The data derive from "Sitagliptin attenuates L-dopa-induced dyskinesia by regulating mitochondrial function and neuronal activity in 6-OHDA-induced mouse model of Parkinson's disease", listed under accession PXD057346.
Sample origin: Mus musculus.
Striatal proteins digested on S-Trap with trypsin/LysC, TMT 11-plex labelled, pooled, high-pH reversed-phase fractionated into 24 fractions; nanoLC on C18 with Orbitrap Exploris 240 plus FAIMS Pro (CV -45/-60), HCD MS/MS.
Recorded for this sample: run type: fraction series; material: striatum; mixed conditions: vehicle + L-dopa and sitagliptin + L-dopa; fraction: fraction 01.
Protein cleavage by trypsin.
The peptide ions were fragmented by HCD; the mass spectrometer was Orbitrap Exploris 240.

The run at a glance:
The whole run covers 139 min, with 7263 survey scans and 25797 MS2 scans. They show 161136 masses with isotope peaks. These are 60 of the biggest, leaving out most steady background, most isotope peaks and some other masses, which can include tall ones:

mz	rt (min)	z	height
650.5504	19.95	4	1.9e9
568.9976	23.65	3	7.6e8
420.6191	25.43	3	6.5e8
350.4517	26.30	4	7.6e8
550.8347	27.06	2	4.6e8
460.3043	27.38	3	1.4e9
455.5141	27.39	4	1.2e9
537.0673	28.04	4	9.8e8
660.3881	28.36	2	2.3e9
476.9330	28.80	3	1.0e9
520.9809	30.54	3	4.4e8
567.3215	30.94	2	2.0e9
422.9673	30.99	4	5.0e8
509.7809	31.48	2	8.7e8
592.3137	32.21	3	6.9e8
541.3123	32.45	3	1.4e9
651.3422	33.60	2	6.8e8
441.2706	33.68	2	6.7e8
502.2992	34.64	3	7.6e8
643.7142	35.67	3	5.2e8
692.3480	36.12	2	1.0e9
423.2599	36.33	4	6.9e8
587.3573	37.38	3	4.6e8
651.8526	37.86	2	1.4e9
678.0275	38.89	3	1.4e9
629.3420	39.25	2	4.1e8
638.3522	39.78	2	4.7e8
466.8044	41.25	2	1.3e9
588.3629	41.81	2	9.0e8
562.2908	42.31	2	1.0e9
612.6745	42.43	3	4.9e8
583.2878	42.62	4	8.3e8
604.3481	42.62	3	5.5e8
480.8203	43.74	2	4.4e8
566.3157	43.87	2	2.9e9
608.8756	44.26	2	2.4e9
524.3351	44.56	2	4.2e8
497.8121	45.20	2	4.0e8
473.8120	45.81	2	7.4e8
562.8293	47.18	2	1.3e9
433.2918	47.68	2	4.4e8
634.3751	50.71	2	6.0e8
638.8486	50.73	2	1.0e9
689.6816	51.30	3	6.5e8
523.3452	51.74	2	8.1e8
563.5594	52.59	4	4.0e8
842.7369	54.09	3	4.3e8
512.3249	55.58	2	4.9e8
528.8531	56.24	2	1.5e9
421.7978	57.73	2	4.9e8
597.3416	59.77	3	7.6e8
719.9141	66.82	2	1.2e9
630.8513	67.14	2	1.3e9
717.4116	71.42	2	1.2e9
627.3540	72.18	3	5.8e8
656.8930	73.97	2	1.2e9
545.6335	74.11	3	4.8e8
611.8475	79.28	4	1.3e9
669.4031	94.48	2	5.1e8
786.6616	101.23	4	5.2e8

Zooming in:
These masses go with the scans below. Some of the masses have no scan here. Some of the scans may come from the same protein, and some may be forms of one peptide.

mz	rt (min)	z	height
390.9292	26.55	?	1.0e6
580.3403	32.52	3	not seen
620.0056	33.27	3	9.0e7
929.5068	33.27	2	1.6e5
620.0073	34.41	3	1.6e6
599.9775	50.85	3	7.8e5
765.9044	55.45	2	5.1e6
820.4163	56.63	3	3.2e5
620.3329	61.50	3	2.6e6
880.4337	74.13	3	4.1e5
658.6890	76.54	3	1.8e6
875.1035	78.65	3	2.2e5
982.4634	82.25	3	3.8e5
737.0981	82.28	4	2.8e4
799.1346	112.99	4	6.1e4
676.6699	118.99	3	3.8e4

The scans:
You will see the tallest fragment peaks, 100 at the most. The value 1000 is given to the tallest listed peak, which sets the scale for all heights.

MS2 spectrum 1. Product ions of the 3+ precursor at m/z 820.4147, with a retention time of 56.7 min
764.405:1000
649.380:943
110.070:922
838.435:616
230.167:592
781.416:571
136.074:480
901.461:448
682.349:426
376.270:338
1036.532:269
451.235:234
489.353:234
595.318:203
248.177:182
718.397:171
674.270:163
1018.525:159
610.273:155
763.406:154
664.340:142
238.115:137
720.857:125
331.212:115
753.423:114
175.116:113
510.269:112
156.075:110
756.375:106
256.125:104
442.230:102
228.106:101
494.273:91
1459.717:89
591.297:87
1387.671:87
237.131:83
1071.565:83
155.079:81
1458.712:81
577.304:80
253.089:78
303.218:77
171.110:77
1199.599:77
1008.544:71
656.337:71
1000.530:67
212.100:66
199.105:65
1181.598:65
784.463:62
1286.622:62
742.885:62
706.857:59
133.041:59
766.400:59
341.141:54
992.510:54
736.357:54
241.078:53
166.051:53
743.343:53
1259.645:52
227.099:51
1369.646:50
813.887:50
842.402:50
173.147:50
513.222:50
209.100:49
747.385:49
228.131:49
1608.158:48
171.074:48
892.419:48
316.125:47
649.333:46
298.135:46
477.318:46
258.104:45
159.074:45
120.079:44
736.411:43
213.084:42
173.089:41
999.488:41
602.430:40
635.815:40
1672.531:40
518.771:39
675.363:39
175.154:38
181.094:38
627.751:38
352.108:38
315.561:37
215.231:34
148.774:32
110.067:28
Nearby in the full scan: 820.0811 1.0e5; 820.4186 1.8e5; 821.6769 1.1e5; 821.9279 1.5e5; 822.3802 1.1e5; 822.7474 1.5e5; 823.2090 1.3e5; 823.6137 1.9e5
Proposed peptide: (tmt)-TYTSVGPTYSTAVHN(deam)C(cam)LK(tmt) at M+1 [90%]
Source protein: Dual specificity calcium/calmodulin-dependent 3',5'-cyclic nucleotide phosphodiesterase 1B (Pde1b, Q01065)
Peak identities: 376.270 y1, 489.353 y2, 649.380 y3, 764.405 y4, 901.461 y5, 451.235 y5++, 1000.530 y6, 1071.565 y7, 1259.645 y9, 331.212 b1, 494.273 b2, 595.318 b3, 682.349 b4, 781.416 b5, 838.435 b6, 1036.532 b8, 1199.599 b9, 1286.622 b10, 1387.671 b11, 1458.712 b12, 747.385 y4-NH3, 577.304 b3-H2O, 664.340 b4-H2O, 763.406 b5-H2O, 1018.525 b8-H2O, 303.218 a1, 753.423 a5, 1008.544 a8, 155.079 internal GP, 171.110 internal AV, 173.089 internal TA, 181.094 internal PT-H2O, 199.105 internal PT, 237.131 internal VH, 238.115 internal GPT-H2O, 253.089 internal HN(deam), 256.125 internal GPT, 110.070 imm. H, 133.041 imm. C(cam), 136.074 imm. Y, 230.167 intact tag, 1459.717 b12 isotope

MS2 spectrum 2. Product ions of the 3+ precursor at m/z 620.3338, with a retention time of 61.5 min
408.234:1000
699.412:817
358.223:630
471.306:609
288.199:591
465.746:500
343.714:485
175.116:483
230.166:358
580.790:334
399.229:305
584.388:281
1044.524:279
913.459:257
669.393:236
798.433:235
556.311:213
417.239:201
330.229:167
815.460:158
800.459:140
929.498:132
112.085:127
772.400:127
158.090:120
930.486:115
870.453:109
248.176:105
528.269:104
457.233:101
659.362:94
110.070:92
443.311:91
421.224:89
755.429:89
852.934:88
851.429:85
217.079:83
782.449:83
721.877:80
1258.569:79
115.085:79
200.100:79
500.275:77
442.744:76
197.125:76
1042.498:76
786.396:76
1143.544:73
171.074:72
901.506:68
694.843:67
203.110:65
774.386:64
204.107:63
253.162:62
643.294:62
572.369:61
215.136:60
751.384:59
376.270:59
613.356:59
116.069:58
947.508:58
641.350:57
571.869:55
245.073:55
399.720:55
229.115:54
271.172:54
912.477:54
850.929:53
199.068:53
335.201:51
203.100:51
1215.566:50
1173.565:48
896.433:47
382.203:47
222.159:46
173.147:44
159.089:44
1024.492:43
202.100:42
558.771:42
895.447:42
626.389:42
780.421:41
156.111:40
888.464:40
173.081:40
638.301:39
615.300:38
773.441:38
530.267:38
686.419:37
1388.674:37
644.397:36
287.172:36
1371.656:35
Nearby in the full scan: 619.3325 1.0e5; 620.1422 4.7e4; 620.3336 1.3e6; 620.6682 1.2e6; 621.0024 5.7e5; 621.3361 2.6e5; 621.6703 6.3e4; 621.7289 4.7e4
Proposed peptide: (tmt)-QILDTEDELRELR [99%]
Source protein: Dual specificity calcium/calmodulin-dependent 3',5'-cyclic nucleotide phosphodiesterase 1B (Pde1b, Q01065)
Peak identities: 175.116 y1, 288.199 y2, 417.239 y3, 287.172 y4++, 686.419 y5, 343.714 y5++, 815.460 y6, 408.234 y6++, 930.486 y7, 465.746 y7++, 530.267 y8++, 580.790 y9++, 638.301 y10++, 1388.674 y11, 694.843 y11++, 751.384 y12++, 358.223 b1, 471.306 b2, 584.388 b3, 699.412 b4, 800.459 b5, 929.498 b6, 1044.524 b7, 1173.565 b8, 721.877 b10++, 786.396 b11++, 158.090 y1-NH3, 271.172 y2-NH3, 399.229 y3-H2O, 556.311 y4-NH3, 669.393 y5-NH3, 335.201 y5-NH3++, 798.433 y6-NH3, 399.720 y6-NH3++, 913.459 y7-NH3, 457.233 y7-NH3++, 1042.498 y8-NH3, 1143.544 y9-NH3, 1258.569 y10-NH3, 1371.656 y11-NH3, 782.449 b5-H2O, 912.477 b6-NH3, 330.229 a1, 443.311 a2, 901.506 a6, 199.068 internal DT-H2O, 217.079 internal DT, 229.115 internal LD, 245.073 internal ED, 528.269 internal ELRE, 112.085 imm. R-NH3, 230.166 intact tag

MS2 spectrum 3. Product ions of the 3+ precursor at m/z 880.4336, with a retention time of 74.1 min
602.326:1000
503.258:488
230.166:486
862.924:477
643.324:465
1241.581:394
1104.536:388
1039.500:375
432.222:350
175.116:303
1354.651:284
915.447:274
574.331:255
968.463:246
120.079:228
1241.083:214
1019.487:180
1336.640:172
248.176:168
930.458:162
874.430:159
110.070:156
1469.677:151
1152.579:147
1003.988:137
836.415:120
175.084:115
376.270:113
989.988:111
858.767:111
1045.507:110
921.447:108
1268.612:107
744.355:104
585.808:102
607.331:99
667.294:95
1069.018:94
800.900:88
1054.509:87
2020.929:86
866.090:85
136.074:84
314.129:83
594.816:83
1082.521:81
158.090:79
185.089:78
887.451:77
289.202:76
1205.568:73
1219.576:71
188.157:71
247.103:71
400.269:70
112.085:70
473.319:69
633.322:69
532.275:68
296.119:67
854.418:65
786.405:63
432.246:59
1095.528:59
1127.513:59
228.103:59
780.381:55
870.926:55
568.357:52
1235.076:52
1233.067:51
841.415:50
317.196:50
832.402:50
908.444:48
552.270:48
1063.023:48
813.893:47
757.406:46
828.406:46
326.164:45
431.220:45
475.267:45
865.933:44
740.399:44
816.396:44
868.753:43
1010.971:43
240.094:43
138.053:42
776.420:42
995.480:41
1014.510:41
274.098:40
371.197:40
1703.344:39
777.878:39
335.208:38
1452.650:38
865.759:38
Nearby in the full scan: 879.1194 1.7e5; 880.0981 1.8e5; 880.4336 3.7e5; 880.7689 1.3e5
Proposed peptide: (tmt)-SDAVPSEVRDW(ox)LASTFTQQTR [90%]
Source protein: Dual specificity calcium/calmodulin-dependent 3',5'-cyclic nucleotide phosphodiesterase 1B (Pde1b, Q01065)
Peak identities: 175.116 y1, 532.275 y4, 633.322 y5, 780.381 y6, 968.463 y8, 1039.500 y9, 1152.579 y10, 1354.651 y11, 1469.677 y12, 862.924 y14++, 1019.487 y17++, 1069.018 y18++, 1104.536 y19++, 317.196 b1, 432.222 b2, 503.258 b3, 602.326 b4, 786.405 b6, 915.447 b7, 1014.510 b8, 585.808 b9++, 643.324 b10++, 744.355 b11++, 800.900 b12++, 836.415 b13++, 930.458 b15++, 1003.988 b16++, 1054.509 b17++, 158.090 y1-NH3, 1336.640 y11-H2O, 1452.650 y12-NH3, 854.418 y14-NH3++, 2020.929 y17-NH3, 1010.971 y17-NH3++, 1095.528 y19-H2O++, 1268.612 b10-NH3, 870.926 b14-H2O++, 921.447 b15-H2O++, 995.480 b16-NH3++, 1045.507 b17-H2O++, 289.202 a1, 475.267 a3, 574.331 a4, 887.451 a7, 874.430 prec-H2O+++, 185.089 internal PS, 296.119 internal PSE-H2O, 314.129 internal PSE, 371.197 internal VRD, 112.085 imm. R-NH3, 120.079 imm. F, 230.166 intact tag

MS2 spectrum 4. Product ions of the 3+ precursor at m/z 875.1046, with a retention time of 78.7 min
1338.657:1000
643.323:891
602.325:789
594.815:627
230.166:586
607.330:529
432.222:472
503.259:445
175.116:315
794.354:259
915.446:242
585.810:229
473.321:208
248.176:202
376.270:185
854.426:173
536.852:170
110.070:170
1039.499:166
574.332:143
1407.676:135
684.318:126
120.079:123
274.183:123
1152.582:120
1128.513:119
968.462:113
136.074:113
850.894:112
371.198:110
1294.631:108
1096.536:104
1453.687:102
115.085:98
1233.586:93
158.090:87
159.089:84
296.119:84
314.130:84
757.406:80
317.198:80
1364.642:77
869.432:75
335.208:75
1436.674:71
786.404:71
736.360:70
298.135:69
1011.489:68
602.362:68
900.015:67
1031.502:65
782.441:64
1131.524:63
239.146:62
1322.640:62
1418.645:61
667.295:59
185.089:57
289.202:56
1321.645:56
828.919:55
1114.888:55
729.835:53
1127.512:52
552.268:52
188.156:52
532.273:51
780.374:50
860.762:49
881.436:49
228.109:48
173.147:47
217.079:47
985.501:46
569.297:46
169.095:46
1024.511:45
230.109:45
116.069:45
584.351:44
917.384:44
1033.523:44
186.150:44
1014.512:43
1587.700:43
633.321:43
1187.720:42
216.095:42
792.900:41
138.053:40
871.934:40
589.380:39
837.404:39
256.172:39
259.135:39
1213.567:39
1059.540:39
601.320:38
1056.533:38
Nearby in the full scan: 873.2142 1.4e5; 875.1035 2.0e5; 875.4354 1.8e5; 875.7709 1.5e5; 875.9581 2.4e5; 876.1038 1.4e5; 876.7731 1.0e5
Compared with scan 3, this peptide measures about 15.99 Da lighter. The peaks in common include that scan's b9++, b10++, y1, y4, y5, y8, y9 and y10. Moved by the same mass, divided by the ion's charge: that scan's b11++ to 736.360, b12++ to 792.900, y11 to 1338.657, y12 to 1453.687, y17++ to 1011.489.
Proposed peptide: (tmt)-SDAVPSEVRDWLASTFTQQTR [99%]
Source protein: Dual specificity calcium/calmodulin-dependent 3',5'-cyclic nucleotide phosphodiesterase 1B (Pde1b, Q01065)
Peak identities: 175.116 y1, 532.273 y4, 633.321 y5, 881.436 y7, 968.462 y8, 1039.499 y9, 1152.582 y10, 1338.657 y11, 1453.687 y12, 1011.489 y17++, 1096.536 y19++, 317.198 b1, 432.222 b2, 503.259 b3, 602.325 b4, 786.404 b6, 915.446 b7, 1014.512 b8, 585.810 b9++, 643.323 b10++, 736.360 b11++, 792.900 b12++, 871.934 b14++, 158.090 y1-NH3, 259.135 y2-NH3, 289.202 a1, 574.332 a4, 869.432 prec-NH3+++, 185.089 internal PS, 217.079 internal SE, 230.109 internal TQ, 256.172 internal VR, 296.119 internal PSE-H2O, 314.130 internal PSE, 371.198 internal VRD, 569.297 internal PSEVR, 684.318 internal PSEVRD, 120.079 imm. F, 159.089 imm. W, 230.166 intact tag

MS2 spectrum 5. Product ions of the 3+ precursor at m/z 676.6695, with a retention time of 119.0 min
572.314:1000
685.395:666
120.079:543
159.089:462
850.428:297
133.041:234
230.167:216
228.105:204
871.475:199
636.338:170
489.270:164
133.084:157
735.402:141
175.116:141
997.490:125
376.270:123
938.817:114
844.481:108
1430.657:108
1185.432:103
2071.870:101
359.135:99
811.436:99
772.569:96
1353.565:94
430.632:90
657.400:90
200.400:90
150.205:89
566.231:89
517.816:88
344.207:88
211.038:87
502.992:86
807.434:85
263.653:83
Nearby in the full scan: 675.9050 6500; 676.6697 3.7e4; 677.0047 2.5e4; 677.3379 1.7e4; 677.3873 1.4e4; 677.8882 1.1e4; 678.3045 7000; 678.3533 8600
Proposed peptide: (tmt)-NLDLWC(cam)FDVFSLNR [99%]
Source protein: Dual specificity calcium/calmodulin-dependent 3',5'-cyclic nucleotide phosphodiesterase 1B (Pde1b, Q01065)
Peak identities: 175.116 y1, 489.270 y4, 636.338 y5, 735.402 y6, 850.428 y7, 997.490 y8, 344.207 b1, 572.314 b3, 685.395 b4, 871.475 b5, 657.400 a4, 120.079 imm. F, 133.041 imm. C(cam), 159.089 imm. W, 230.167 intact tag

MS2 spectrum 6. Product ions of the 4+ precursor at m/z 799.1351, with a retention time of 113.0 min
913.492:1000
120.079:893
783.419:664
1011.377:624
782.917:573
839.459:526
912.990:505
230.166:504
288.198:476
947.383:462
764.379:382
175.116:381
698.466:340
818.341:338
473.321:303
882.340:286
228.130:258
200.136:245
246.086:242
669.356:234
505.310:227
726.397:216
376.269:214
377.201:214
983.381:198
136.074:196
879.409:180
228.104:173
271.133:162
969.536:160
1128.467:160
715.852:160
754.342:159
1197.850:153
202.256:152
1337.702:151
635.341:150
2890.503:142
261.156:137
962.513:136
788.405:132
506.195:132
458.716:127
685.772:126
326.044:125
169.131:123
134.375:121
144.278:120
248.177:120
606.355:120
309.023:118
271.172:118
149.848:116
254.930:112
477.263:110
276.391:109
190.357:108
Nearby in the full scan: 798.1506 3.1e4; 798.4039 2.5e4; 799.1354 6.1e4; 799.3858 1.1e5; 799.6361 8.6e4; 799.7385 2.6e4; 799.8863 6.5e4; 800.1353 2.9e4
Proposed peptide: (tmt)-M(ox)M(ox)QDDEMNIFINLTK(tmt)DEFAELR [99%]
Source protein: Dual specificity calcium/calmodulin-dependent 3',5'-cyclic nucleotide phosphodiesterase 1B (Pde1b, Q01065)
Peak identities: 175.116 y1, 288.198 y2, 635.341 y5, 764.379 y6, 879.409 y7, 1337.702 y9, 669.356 y9++, 782.917 y11++, 839.459 y12++, 912.990 y13++, 969.536 y14++, 377.201 b1, 882.340 b5, 1011.377 b6, 271.172 y2-NH3, 818.341 b5-CH4SO, 947.383 b6-CH4SO, 983.381 a6, 120.079 imm. F, 230.166 intact tag, 783.419 y11++ isotope, 913.492 y13++ isotope

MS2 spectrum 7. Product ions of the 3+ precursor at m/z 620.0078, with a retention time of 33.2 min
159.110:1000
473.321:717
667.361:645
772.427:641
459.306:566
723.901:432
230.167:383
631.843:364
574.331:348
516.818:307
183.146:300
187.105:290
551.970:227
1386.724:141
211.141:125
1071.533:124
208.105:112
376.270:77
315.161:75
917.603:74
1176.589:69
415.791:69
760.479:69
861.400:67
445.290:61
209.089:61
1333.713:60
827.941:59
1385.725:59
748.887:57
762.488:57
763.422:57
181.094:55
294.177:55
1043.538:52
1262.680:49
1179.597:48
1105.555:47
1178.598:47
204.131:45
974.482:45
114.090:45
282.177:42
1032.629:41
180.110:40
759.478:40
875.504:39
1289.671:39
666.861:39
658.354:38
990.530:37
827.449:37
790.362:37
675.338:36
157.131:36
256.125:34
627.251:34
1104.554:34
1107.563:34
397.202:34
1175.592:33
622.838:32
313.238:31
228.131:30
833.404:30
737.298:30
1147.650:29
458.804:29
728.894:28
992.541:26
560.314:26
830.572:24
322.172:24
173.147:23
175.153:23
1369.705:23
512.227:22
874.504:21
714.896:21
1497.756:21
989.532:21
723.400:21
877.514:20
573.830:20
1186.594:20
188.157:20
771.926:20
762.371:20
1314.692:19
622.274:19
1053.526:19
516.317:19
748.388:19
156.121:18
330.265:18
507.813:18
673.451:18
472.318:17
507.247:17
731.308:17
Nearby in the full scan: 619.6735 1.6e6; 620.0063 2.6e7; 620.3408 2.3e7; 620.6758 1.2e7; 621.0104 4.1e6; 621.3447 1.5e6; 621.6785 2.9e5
Proposed peptide: SVQPLADDDSK(tmt)PK(tmt) [99%]
Source protein: Dual specificity calcium/calmodulin-dependent 3',5'-cyclic nucleotide phosphodiesterase 1B (Pde1b, Q01065)
Peak identities: 376.270 y1, 473.321 y2, 830.572 y3, 415.791 y3++, 917.603 y4, 459.306 y4++, 1032.629 y5, 516.818 y5++, 1147.650 y6, 574.331 y6++, 1262.680 y7, 631.843 y7++, 1333.713 y8, 667.361 y8++, 723.901 y9++, 772.427 y10++, 187.105 b2, 315.161 b3, 507.813 y5-H2O++, 622.838 y7-H2O++, 658.354 y8-H2O++, 714.896 y9-H2O++, 763.422 y10-H2O++, 827.449 y11-H2O++, 827.941 y11-NH3++, 159.110 a2, 183.146 internal PL-CO, 211.141 internal PL, 228.131 internal VQ, 282.177 internal PLA, 397.202 internal PLAD, 445.290 internal SK(tmt), 512.227 internal PLADD, 560.314 internal DSK(tmt), 627.251 internal PLADDD, 675.338 internal DDSK(tmt), 230.167 intact tag

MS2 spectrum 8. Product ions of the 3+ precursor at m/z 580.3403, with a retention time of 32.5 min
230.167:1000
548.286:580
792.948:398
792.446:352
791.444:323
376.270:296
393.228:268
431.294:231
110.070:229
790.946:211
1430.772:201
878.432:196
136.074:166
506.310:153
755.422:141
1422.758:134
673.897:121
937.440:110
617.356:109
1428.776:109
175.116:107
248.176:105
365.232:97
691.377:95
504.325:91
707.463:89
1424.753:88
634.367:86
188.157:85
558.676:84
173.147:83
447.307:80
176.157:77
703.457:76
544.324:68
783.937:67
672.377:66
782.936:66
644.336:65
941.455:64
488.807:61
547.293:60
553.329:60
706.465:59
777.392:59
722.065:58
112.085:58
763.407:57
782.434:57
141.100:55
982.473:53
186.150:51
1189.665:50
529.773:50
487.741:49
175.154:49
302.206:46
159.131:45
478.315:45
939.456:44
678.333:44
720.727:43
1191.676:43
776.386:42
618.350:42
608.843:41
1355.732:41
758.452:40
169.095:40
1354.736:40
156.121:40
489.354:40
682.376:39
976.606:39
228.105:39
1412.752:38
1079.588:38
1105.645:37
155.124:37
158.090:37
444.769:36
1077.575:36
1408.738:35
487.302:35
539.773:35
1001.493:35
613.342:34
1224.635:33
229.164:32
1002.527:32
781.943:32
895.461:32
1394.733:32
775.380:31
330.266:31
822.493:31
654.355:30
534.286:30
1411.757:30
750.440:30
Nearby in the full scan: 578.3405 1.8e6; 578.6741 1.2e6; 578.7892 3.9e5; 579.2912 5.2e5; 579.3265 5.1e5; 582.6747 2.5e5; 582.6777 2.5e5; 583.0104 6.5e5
Proposed peptide: (tmt)-YIQEN(deam)K(tmt)QK(tmt) [99%]
Source protein: Dual specificity calcium/calmodulin-dependent 3',5'-cyclic nucleotide phosphodiesterase 1B (Pde1b, Q01065)
Peak identities: 376.270 y1, 504.325 y2, 431.294 y3++, 976.606 y4, 488.807 y4++, 1105.645 y5, 553.329 y5++, 617.356 y6++, 673.897 y7++, 393.228 b1, 506.310 b2, 634.367 b3, 763.407 b4, 878.432 b5, 618.350 b6++, 682.376 b7++, 487.302 y2-NH3, 544.324 y5-H2O++, 608.843 y6-NH3++, 365.232 a1, 478.315 a2, 136.074 imm. Y, 230.167 intact tag

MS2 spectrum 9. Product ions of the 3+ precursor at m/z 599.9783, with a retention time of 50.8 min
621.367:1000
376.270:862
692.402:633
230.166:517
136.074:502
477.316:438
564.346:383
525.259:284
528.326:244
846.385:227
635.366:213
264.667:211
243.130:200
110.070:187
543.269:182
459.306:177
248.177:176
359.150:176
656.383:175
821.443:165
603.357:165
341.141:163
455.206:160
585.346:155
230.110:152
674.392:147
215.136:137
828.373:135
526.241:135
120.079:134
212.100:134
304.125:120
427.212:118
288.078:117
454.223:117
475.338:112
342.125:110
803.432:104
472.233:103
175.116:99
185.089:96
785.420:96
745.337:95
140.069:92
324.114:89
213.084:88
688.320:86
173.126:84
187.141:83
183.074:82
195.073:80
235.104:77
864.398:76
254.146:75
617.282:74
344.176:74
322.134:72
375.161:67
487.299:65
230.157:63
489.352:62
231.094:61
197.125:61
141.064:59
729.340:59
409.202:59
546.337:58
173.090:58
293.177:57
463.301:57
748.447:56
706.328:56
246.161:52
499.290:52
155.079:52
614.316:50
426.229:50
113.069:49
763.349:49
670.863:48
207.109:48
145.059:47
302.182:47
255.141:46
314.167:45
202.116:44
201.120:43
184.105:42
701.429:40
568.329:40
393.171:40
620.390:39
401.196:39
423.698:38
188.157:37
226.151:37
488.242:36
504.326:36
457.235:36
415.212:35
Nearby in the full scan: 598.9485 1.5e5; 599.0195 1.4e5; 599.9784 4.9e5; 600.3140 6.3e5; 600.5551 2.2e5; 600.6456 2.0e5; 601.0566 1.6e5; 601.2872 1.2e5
Proposed peptide: QTEIAYGTLEAGSTK(tmt) [99%]
Source protein: Glutamate receptor 1 (Gria1, P23818)
Peak identities: 376.270 y1, 477.316 y2, 564.346 y3, 621.367 y4, 692.402 y5, 821.443 y6, 230.110 b2, 359.150 b3, 472.233 b4, 543.269 b5, 706.328 b6, 763.349 b7, 864.398 b8, 459.306 y2-H2O, 230.157 y2-H2O++, 546.337 y3-H2O, 603.357 y4-H2O, 302.182 y4-H2O++, 674.392 y5-H2O, 803.432 y6-H2O, 212.100 b2-H2O, 213.084 b2-NH3, 341.141 b3-H2O, 342.125 b3-NH3, 454.223 b4-H2O, 455.206 b4-NH3, 525.259 b5-H2O, 526.241 b5-NH3, 688.320 b6-H2O, 745.337 b7-H2O, 846.385 b8-H2O, 202.116 a2, 145.059 internal GS, 187.141 internal TL-CO, 197.125 internal TL-H2O, 207.109 internal AY-CO, 215.136 internal TL, 231.094 internal TE, 235.104 internal AY, 243.130 internal EI, 304.125 internal YGT-H2O, 314.167 internal EIA, 322.134 internal YGT, 344.176 internal TEI, 393.171 internal AYGT, 401.196 internal GTLE, 415.212 internal TEIA, 136.074 imm. Y, 230.166 intact tag

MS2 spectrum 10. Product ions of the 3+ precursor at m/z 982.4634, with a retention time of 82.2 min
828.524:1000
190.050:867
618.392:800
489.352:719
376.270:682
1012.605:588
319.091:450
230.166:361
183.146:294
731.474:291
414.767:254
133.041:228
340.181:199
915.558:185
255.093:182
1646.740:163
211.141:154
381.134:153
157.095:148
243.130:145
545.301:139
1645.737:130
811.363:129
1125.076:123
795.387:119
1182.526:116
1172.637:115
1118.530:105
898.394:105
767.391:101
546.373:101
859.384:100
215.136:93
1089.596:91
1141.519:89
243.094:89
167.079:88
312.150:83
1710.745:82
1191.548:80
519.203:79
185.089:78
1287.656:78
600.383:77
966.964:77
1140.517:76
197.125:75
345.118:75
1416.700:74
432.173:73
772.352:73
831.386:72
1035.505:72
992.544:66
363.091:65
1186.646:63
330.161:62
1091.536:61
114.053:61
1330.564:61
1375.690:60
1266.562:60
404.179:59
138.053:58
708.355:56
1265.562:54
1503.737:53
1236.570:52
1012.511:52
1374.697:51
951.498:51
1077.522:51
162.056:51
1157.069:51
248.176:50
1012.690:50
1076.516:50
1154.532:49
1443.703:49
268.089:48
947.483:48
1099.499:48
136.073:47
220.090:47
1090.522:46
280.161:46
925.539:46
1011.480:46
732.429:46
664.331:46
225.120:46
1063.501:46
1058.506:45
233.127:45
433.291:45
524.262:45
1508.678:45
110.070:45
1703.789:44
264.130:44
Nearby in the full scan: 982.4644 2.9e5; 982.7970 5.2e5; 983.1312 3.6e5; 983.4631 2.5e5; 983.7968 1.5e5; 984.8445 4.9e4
Proposed peptide: (ac)-M(ox)ELSPRSPPEM(ox)LESDC(cam)PSPLELK(tmt) [99%]
Source protein: Dual specificity calcium/calmodulin-dependent 3',5'-cyclic nucleotide phosphodiesterase 1B (Pde1b, Q01065)
Peak identities: 376.270 y1, 489.352 y2, 618.392 y3, 731.474 y4, 828.524 y5, 414.767 y5++, 915.558 y6, 1012.605 y7, 1172.637 y8, 1287.656 y9, 1374.697 y10, 1503.737 y11, 190.050 b1, 319.091 b2, 432.173 b3, 519.203 b4, 772.352 b6, 859.384 b7, 1182.526 b10, 600.383 y3-H2O, 255.093 b2-CH4SO, 708.355 b6-CH4SO, 795.387 b7-CH4SO, 1118.530 b10-CH4SO, 1265.562 b11-CH4SO, 162.056 a1, 404.179 a3, 831.386 a7, 1154.532 a10, 157.095 internal SP-CO, 167.079 internal SP-H2O, 183.146 internal PL-CO, 185.089 internal SP, 211.141 internal PL, 215.136 internal EL-CO, 225.120 internal EL-H2O, 243.130 internal EL, 312.150 internal ELS-H2O, 330.161 internal ELS, 340.181 internal PLE, 345.118 internal C(cam)PS, 363.091 internal SDC(cam), 524.262 internal PSPLE, 664.331 internal PRSPPE, 133.041 imm. C(cam), 230.166 intact tag, 1266.562 b11-CH4SO isotope, 1375.690 y10 isotope

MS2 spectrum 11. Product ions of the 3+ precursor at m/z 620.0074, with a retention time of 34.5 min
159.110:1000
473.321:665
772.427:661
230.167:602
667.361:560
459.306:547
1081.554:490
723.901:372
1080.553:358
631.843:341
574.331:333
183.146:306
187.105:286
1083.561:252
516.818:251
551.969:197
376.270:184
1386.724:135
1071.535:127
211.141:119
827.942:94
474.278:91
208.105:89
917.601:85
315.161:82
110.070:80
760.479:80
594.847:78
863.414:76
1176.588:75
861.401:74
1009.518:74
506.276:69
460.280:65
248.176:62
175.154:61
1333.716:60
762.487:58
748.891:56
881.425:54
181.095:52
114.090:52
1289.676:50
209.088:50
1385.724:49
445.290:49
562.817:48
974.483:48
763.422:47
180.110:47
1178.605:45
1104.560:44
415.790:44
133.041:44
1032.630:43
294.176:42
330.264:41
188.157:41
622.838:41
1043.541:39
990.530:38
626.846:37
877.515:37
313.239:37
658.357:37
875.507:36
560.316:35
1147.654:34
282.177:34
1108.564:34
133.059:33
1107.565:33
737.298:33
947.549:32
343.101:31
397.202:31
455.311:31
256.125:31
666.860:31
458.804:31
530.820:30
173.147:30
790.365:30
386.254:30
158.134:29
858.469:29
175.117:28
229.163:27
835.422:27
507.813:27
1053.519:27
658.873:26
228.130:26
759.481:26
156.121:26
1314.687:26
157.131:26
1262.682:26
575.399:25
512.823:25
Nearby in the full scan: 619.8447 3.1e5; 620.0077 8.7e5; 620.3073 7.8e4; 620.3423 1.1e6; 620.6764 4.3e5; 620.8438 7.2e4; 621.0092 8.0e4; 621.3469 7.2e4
The same precursor as scan 7. The peaks in common include scan 7's y6, y6++, y7, y7++, y8, y8++, y9++ and y10++.
Proposed peptide: SVQPLADDDSK(tmt)PK(tmt) [99%]
Source protein: Dual specificity calcium/calmodulin-dependent 3',5'-cyclic nucleotide phosphodiesterase 1B (Pde1b, Q01065)
Peak identities: 376.270 y1, 473.321 y2, 415.790 y3++, 917.601 y4, 459.306 y4++, 1032.630 y5, 516.818 y5++, 1147.654 y6, 574.331 y6++, 1262.682 y7, 631.843 y7++, 1333.716 y8, 667.361 y8++, 723.901 y9++, 772.427 y10++, 187.105 b2, 315.161 b3, 455.311 y2-H2O, 507.813 y5-H2O++, 622.838 y7-H2O++, 658.357 y8-H2O++, 763.422 y10-H2O++, 827.942 y11-NH3++, 159.110 a2, 183.146 internal PL-CO, 211.141 internal PL, 228.130 internal VQ, 282.177 internal PLA, 397.202 internal PLAD, 445.290 internal SK(tmt), 560.316 internal DSK(tmt), 230.167 intact tag

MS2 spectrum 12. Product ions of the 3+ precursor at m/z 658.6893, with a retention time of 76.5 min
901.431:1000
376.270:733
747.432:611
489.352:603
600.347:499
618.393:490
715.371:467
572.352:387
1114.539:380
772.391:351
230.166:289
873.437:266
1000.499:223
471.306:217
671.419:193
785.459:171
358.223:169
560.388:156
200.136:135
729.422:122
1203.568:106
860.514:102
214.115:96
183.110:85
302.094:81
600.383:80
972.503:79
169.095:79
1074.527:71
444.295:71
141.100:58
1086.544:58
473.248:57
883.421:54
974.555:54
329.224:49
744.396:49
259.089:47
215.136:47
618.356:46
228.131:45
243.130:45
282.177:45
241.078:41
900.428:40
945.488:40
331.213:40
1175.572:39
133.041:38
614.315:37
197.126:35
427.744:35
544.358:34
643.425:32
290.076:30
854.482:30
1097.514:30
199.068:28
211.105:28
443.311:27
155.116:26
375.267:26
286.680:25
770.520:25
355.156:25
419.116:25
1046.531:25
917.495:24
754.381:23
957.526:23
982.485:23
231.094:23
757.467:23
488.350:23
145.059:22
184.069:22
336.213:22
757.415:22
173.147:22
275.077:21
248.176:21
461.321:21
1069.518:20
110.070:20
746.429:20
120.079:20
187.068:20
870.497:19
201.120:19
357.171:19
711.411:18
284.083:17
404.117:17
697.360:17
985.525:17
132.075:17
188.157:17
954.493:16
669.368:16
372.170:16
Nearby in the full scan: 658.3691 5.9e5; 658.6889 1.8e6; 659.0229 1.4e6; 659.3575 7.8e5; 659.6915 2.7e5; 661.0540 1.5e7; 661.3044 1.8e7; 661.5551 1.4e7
Proposed peptide: (tmt)-QLEN(deam)GEVNIEELK(tmt) [99%]
Source protein: Dual specificity calcium/calmodulin-dependent 3',5'-cyclic nucleotide phosphodiesterase 1B (Pde1b, Q01065)
Peak identities: 376.270 y1, 489.352 y2, 618.393 y3, 747.432 y4, 860.514 y5, 974.555 y6, 358.223 b1, 471.306 b2, 600.347 b3, 715.371 b4, 772.391 b5, 901.431 b6, 1000.499 b7, 1114.539 b8, 600.383 y3-H2O, 729.422 y4-H2O, 957.526 y6-NH3, 697.360 b4-H2O, 754.381 b5-H2O, 883.421 b6-H2O, 982.485 b7-H2O, 1097.514 b8-NH3, 443.311 a2, 572.352 a3, 744.396 a5, 873.437 a6, 972.503 a7, 1086.544 a8, 187.068 internal GE, 200.136 internal NI-CO, 214.115 internal VN, 215.136 internal LE-CO, 228.131 internal NI, 231.094 internal EE-CO, 241.078 internal EE-H2O, 243.130 internal LE, 259.089 internal EE, 284.083 internal EN(deam)G-H2O, 302.094 internal EN(deam)G, 357.171 internal NIE, 372.170 internal IEE, 230.166 intact tag

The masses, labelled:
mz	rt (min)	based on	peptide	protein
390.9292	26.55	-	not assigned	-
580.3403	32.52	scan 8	(tmt)-YIQEN(deam)K(tmt)QK(tmt)	Pde1b
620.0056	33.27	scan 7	SVQPLADDDSK(tmt)PK(tmt)	Pde1b
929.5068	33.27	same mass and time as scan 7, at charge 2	SVQPLADDDSK(tmt)PK(tmt)	Pde1b
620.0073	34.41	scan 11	SVQPLADDDSK(tmt)PK(tmt)	Pde1b
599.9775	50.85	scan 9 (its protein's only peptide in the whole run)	QTEIAYGTLEAGSTK(tmt)	Gria1 (rests on one peptide)
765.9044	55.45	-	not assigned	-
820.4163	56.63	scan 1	(tmt)-TYTSVGPTYSTAVHN(deam)C(cam)LK(tmt) at M+1	Pde1b
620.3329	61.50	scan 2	(tmt)-QILDTEDELRELR	Pde1b
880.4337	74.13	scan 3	(tmt)-SDAVPSEVRDW(ox)LASTFTQQTR	Pde1b
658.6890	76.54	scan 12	(tmt)-QLEN(deam)GEVNIEELK(tmt)	Pde1b
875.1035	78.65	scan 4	(tmt)-SDAVPSEVRDWLASTFTQQTR	Pde1b
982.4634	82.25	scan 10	(ac)-M(ox)ELSPRSPPEM(ox)LESDC(cam)PSPLELK(tmt)	Pde1b
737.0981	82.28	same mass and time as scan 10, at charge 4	(ac)-M(ox)ELSPRSPPEM(ox)LESDC(cam)PSPLELK(tmt)	Pde1b
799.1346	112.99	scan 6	(tmt)-M(ox)M(ox)QDDEMNIFINLTK(tmt)DEFAELR	Pde1b
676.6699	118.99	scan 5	(tmt)-NLDLWC(cam)FDVFSLNR	Pde1b

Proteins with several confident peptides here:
- Scans 1, 2, 3, 4, 5, 6, 7, 8, 10, 11 and 12: 9 peptides of Dual specificity calcium/calmodulin-dependent 3',5'-cyclic nucleotide phosphodiesterase 1B (Pde1b, Q01065). These scans cover residues 1-23, 44-56, 76-109, 141-172, 302-323, 442-454 and 487-494 of its 535 residues.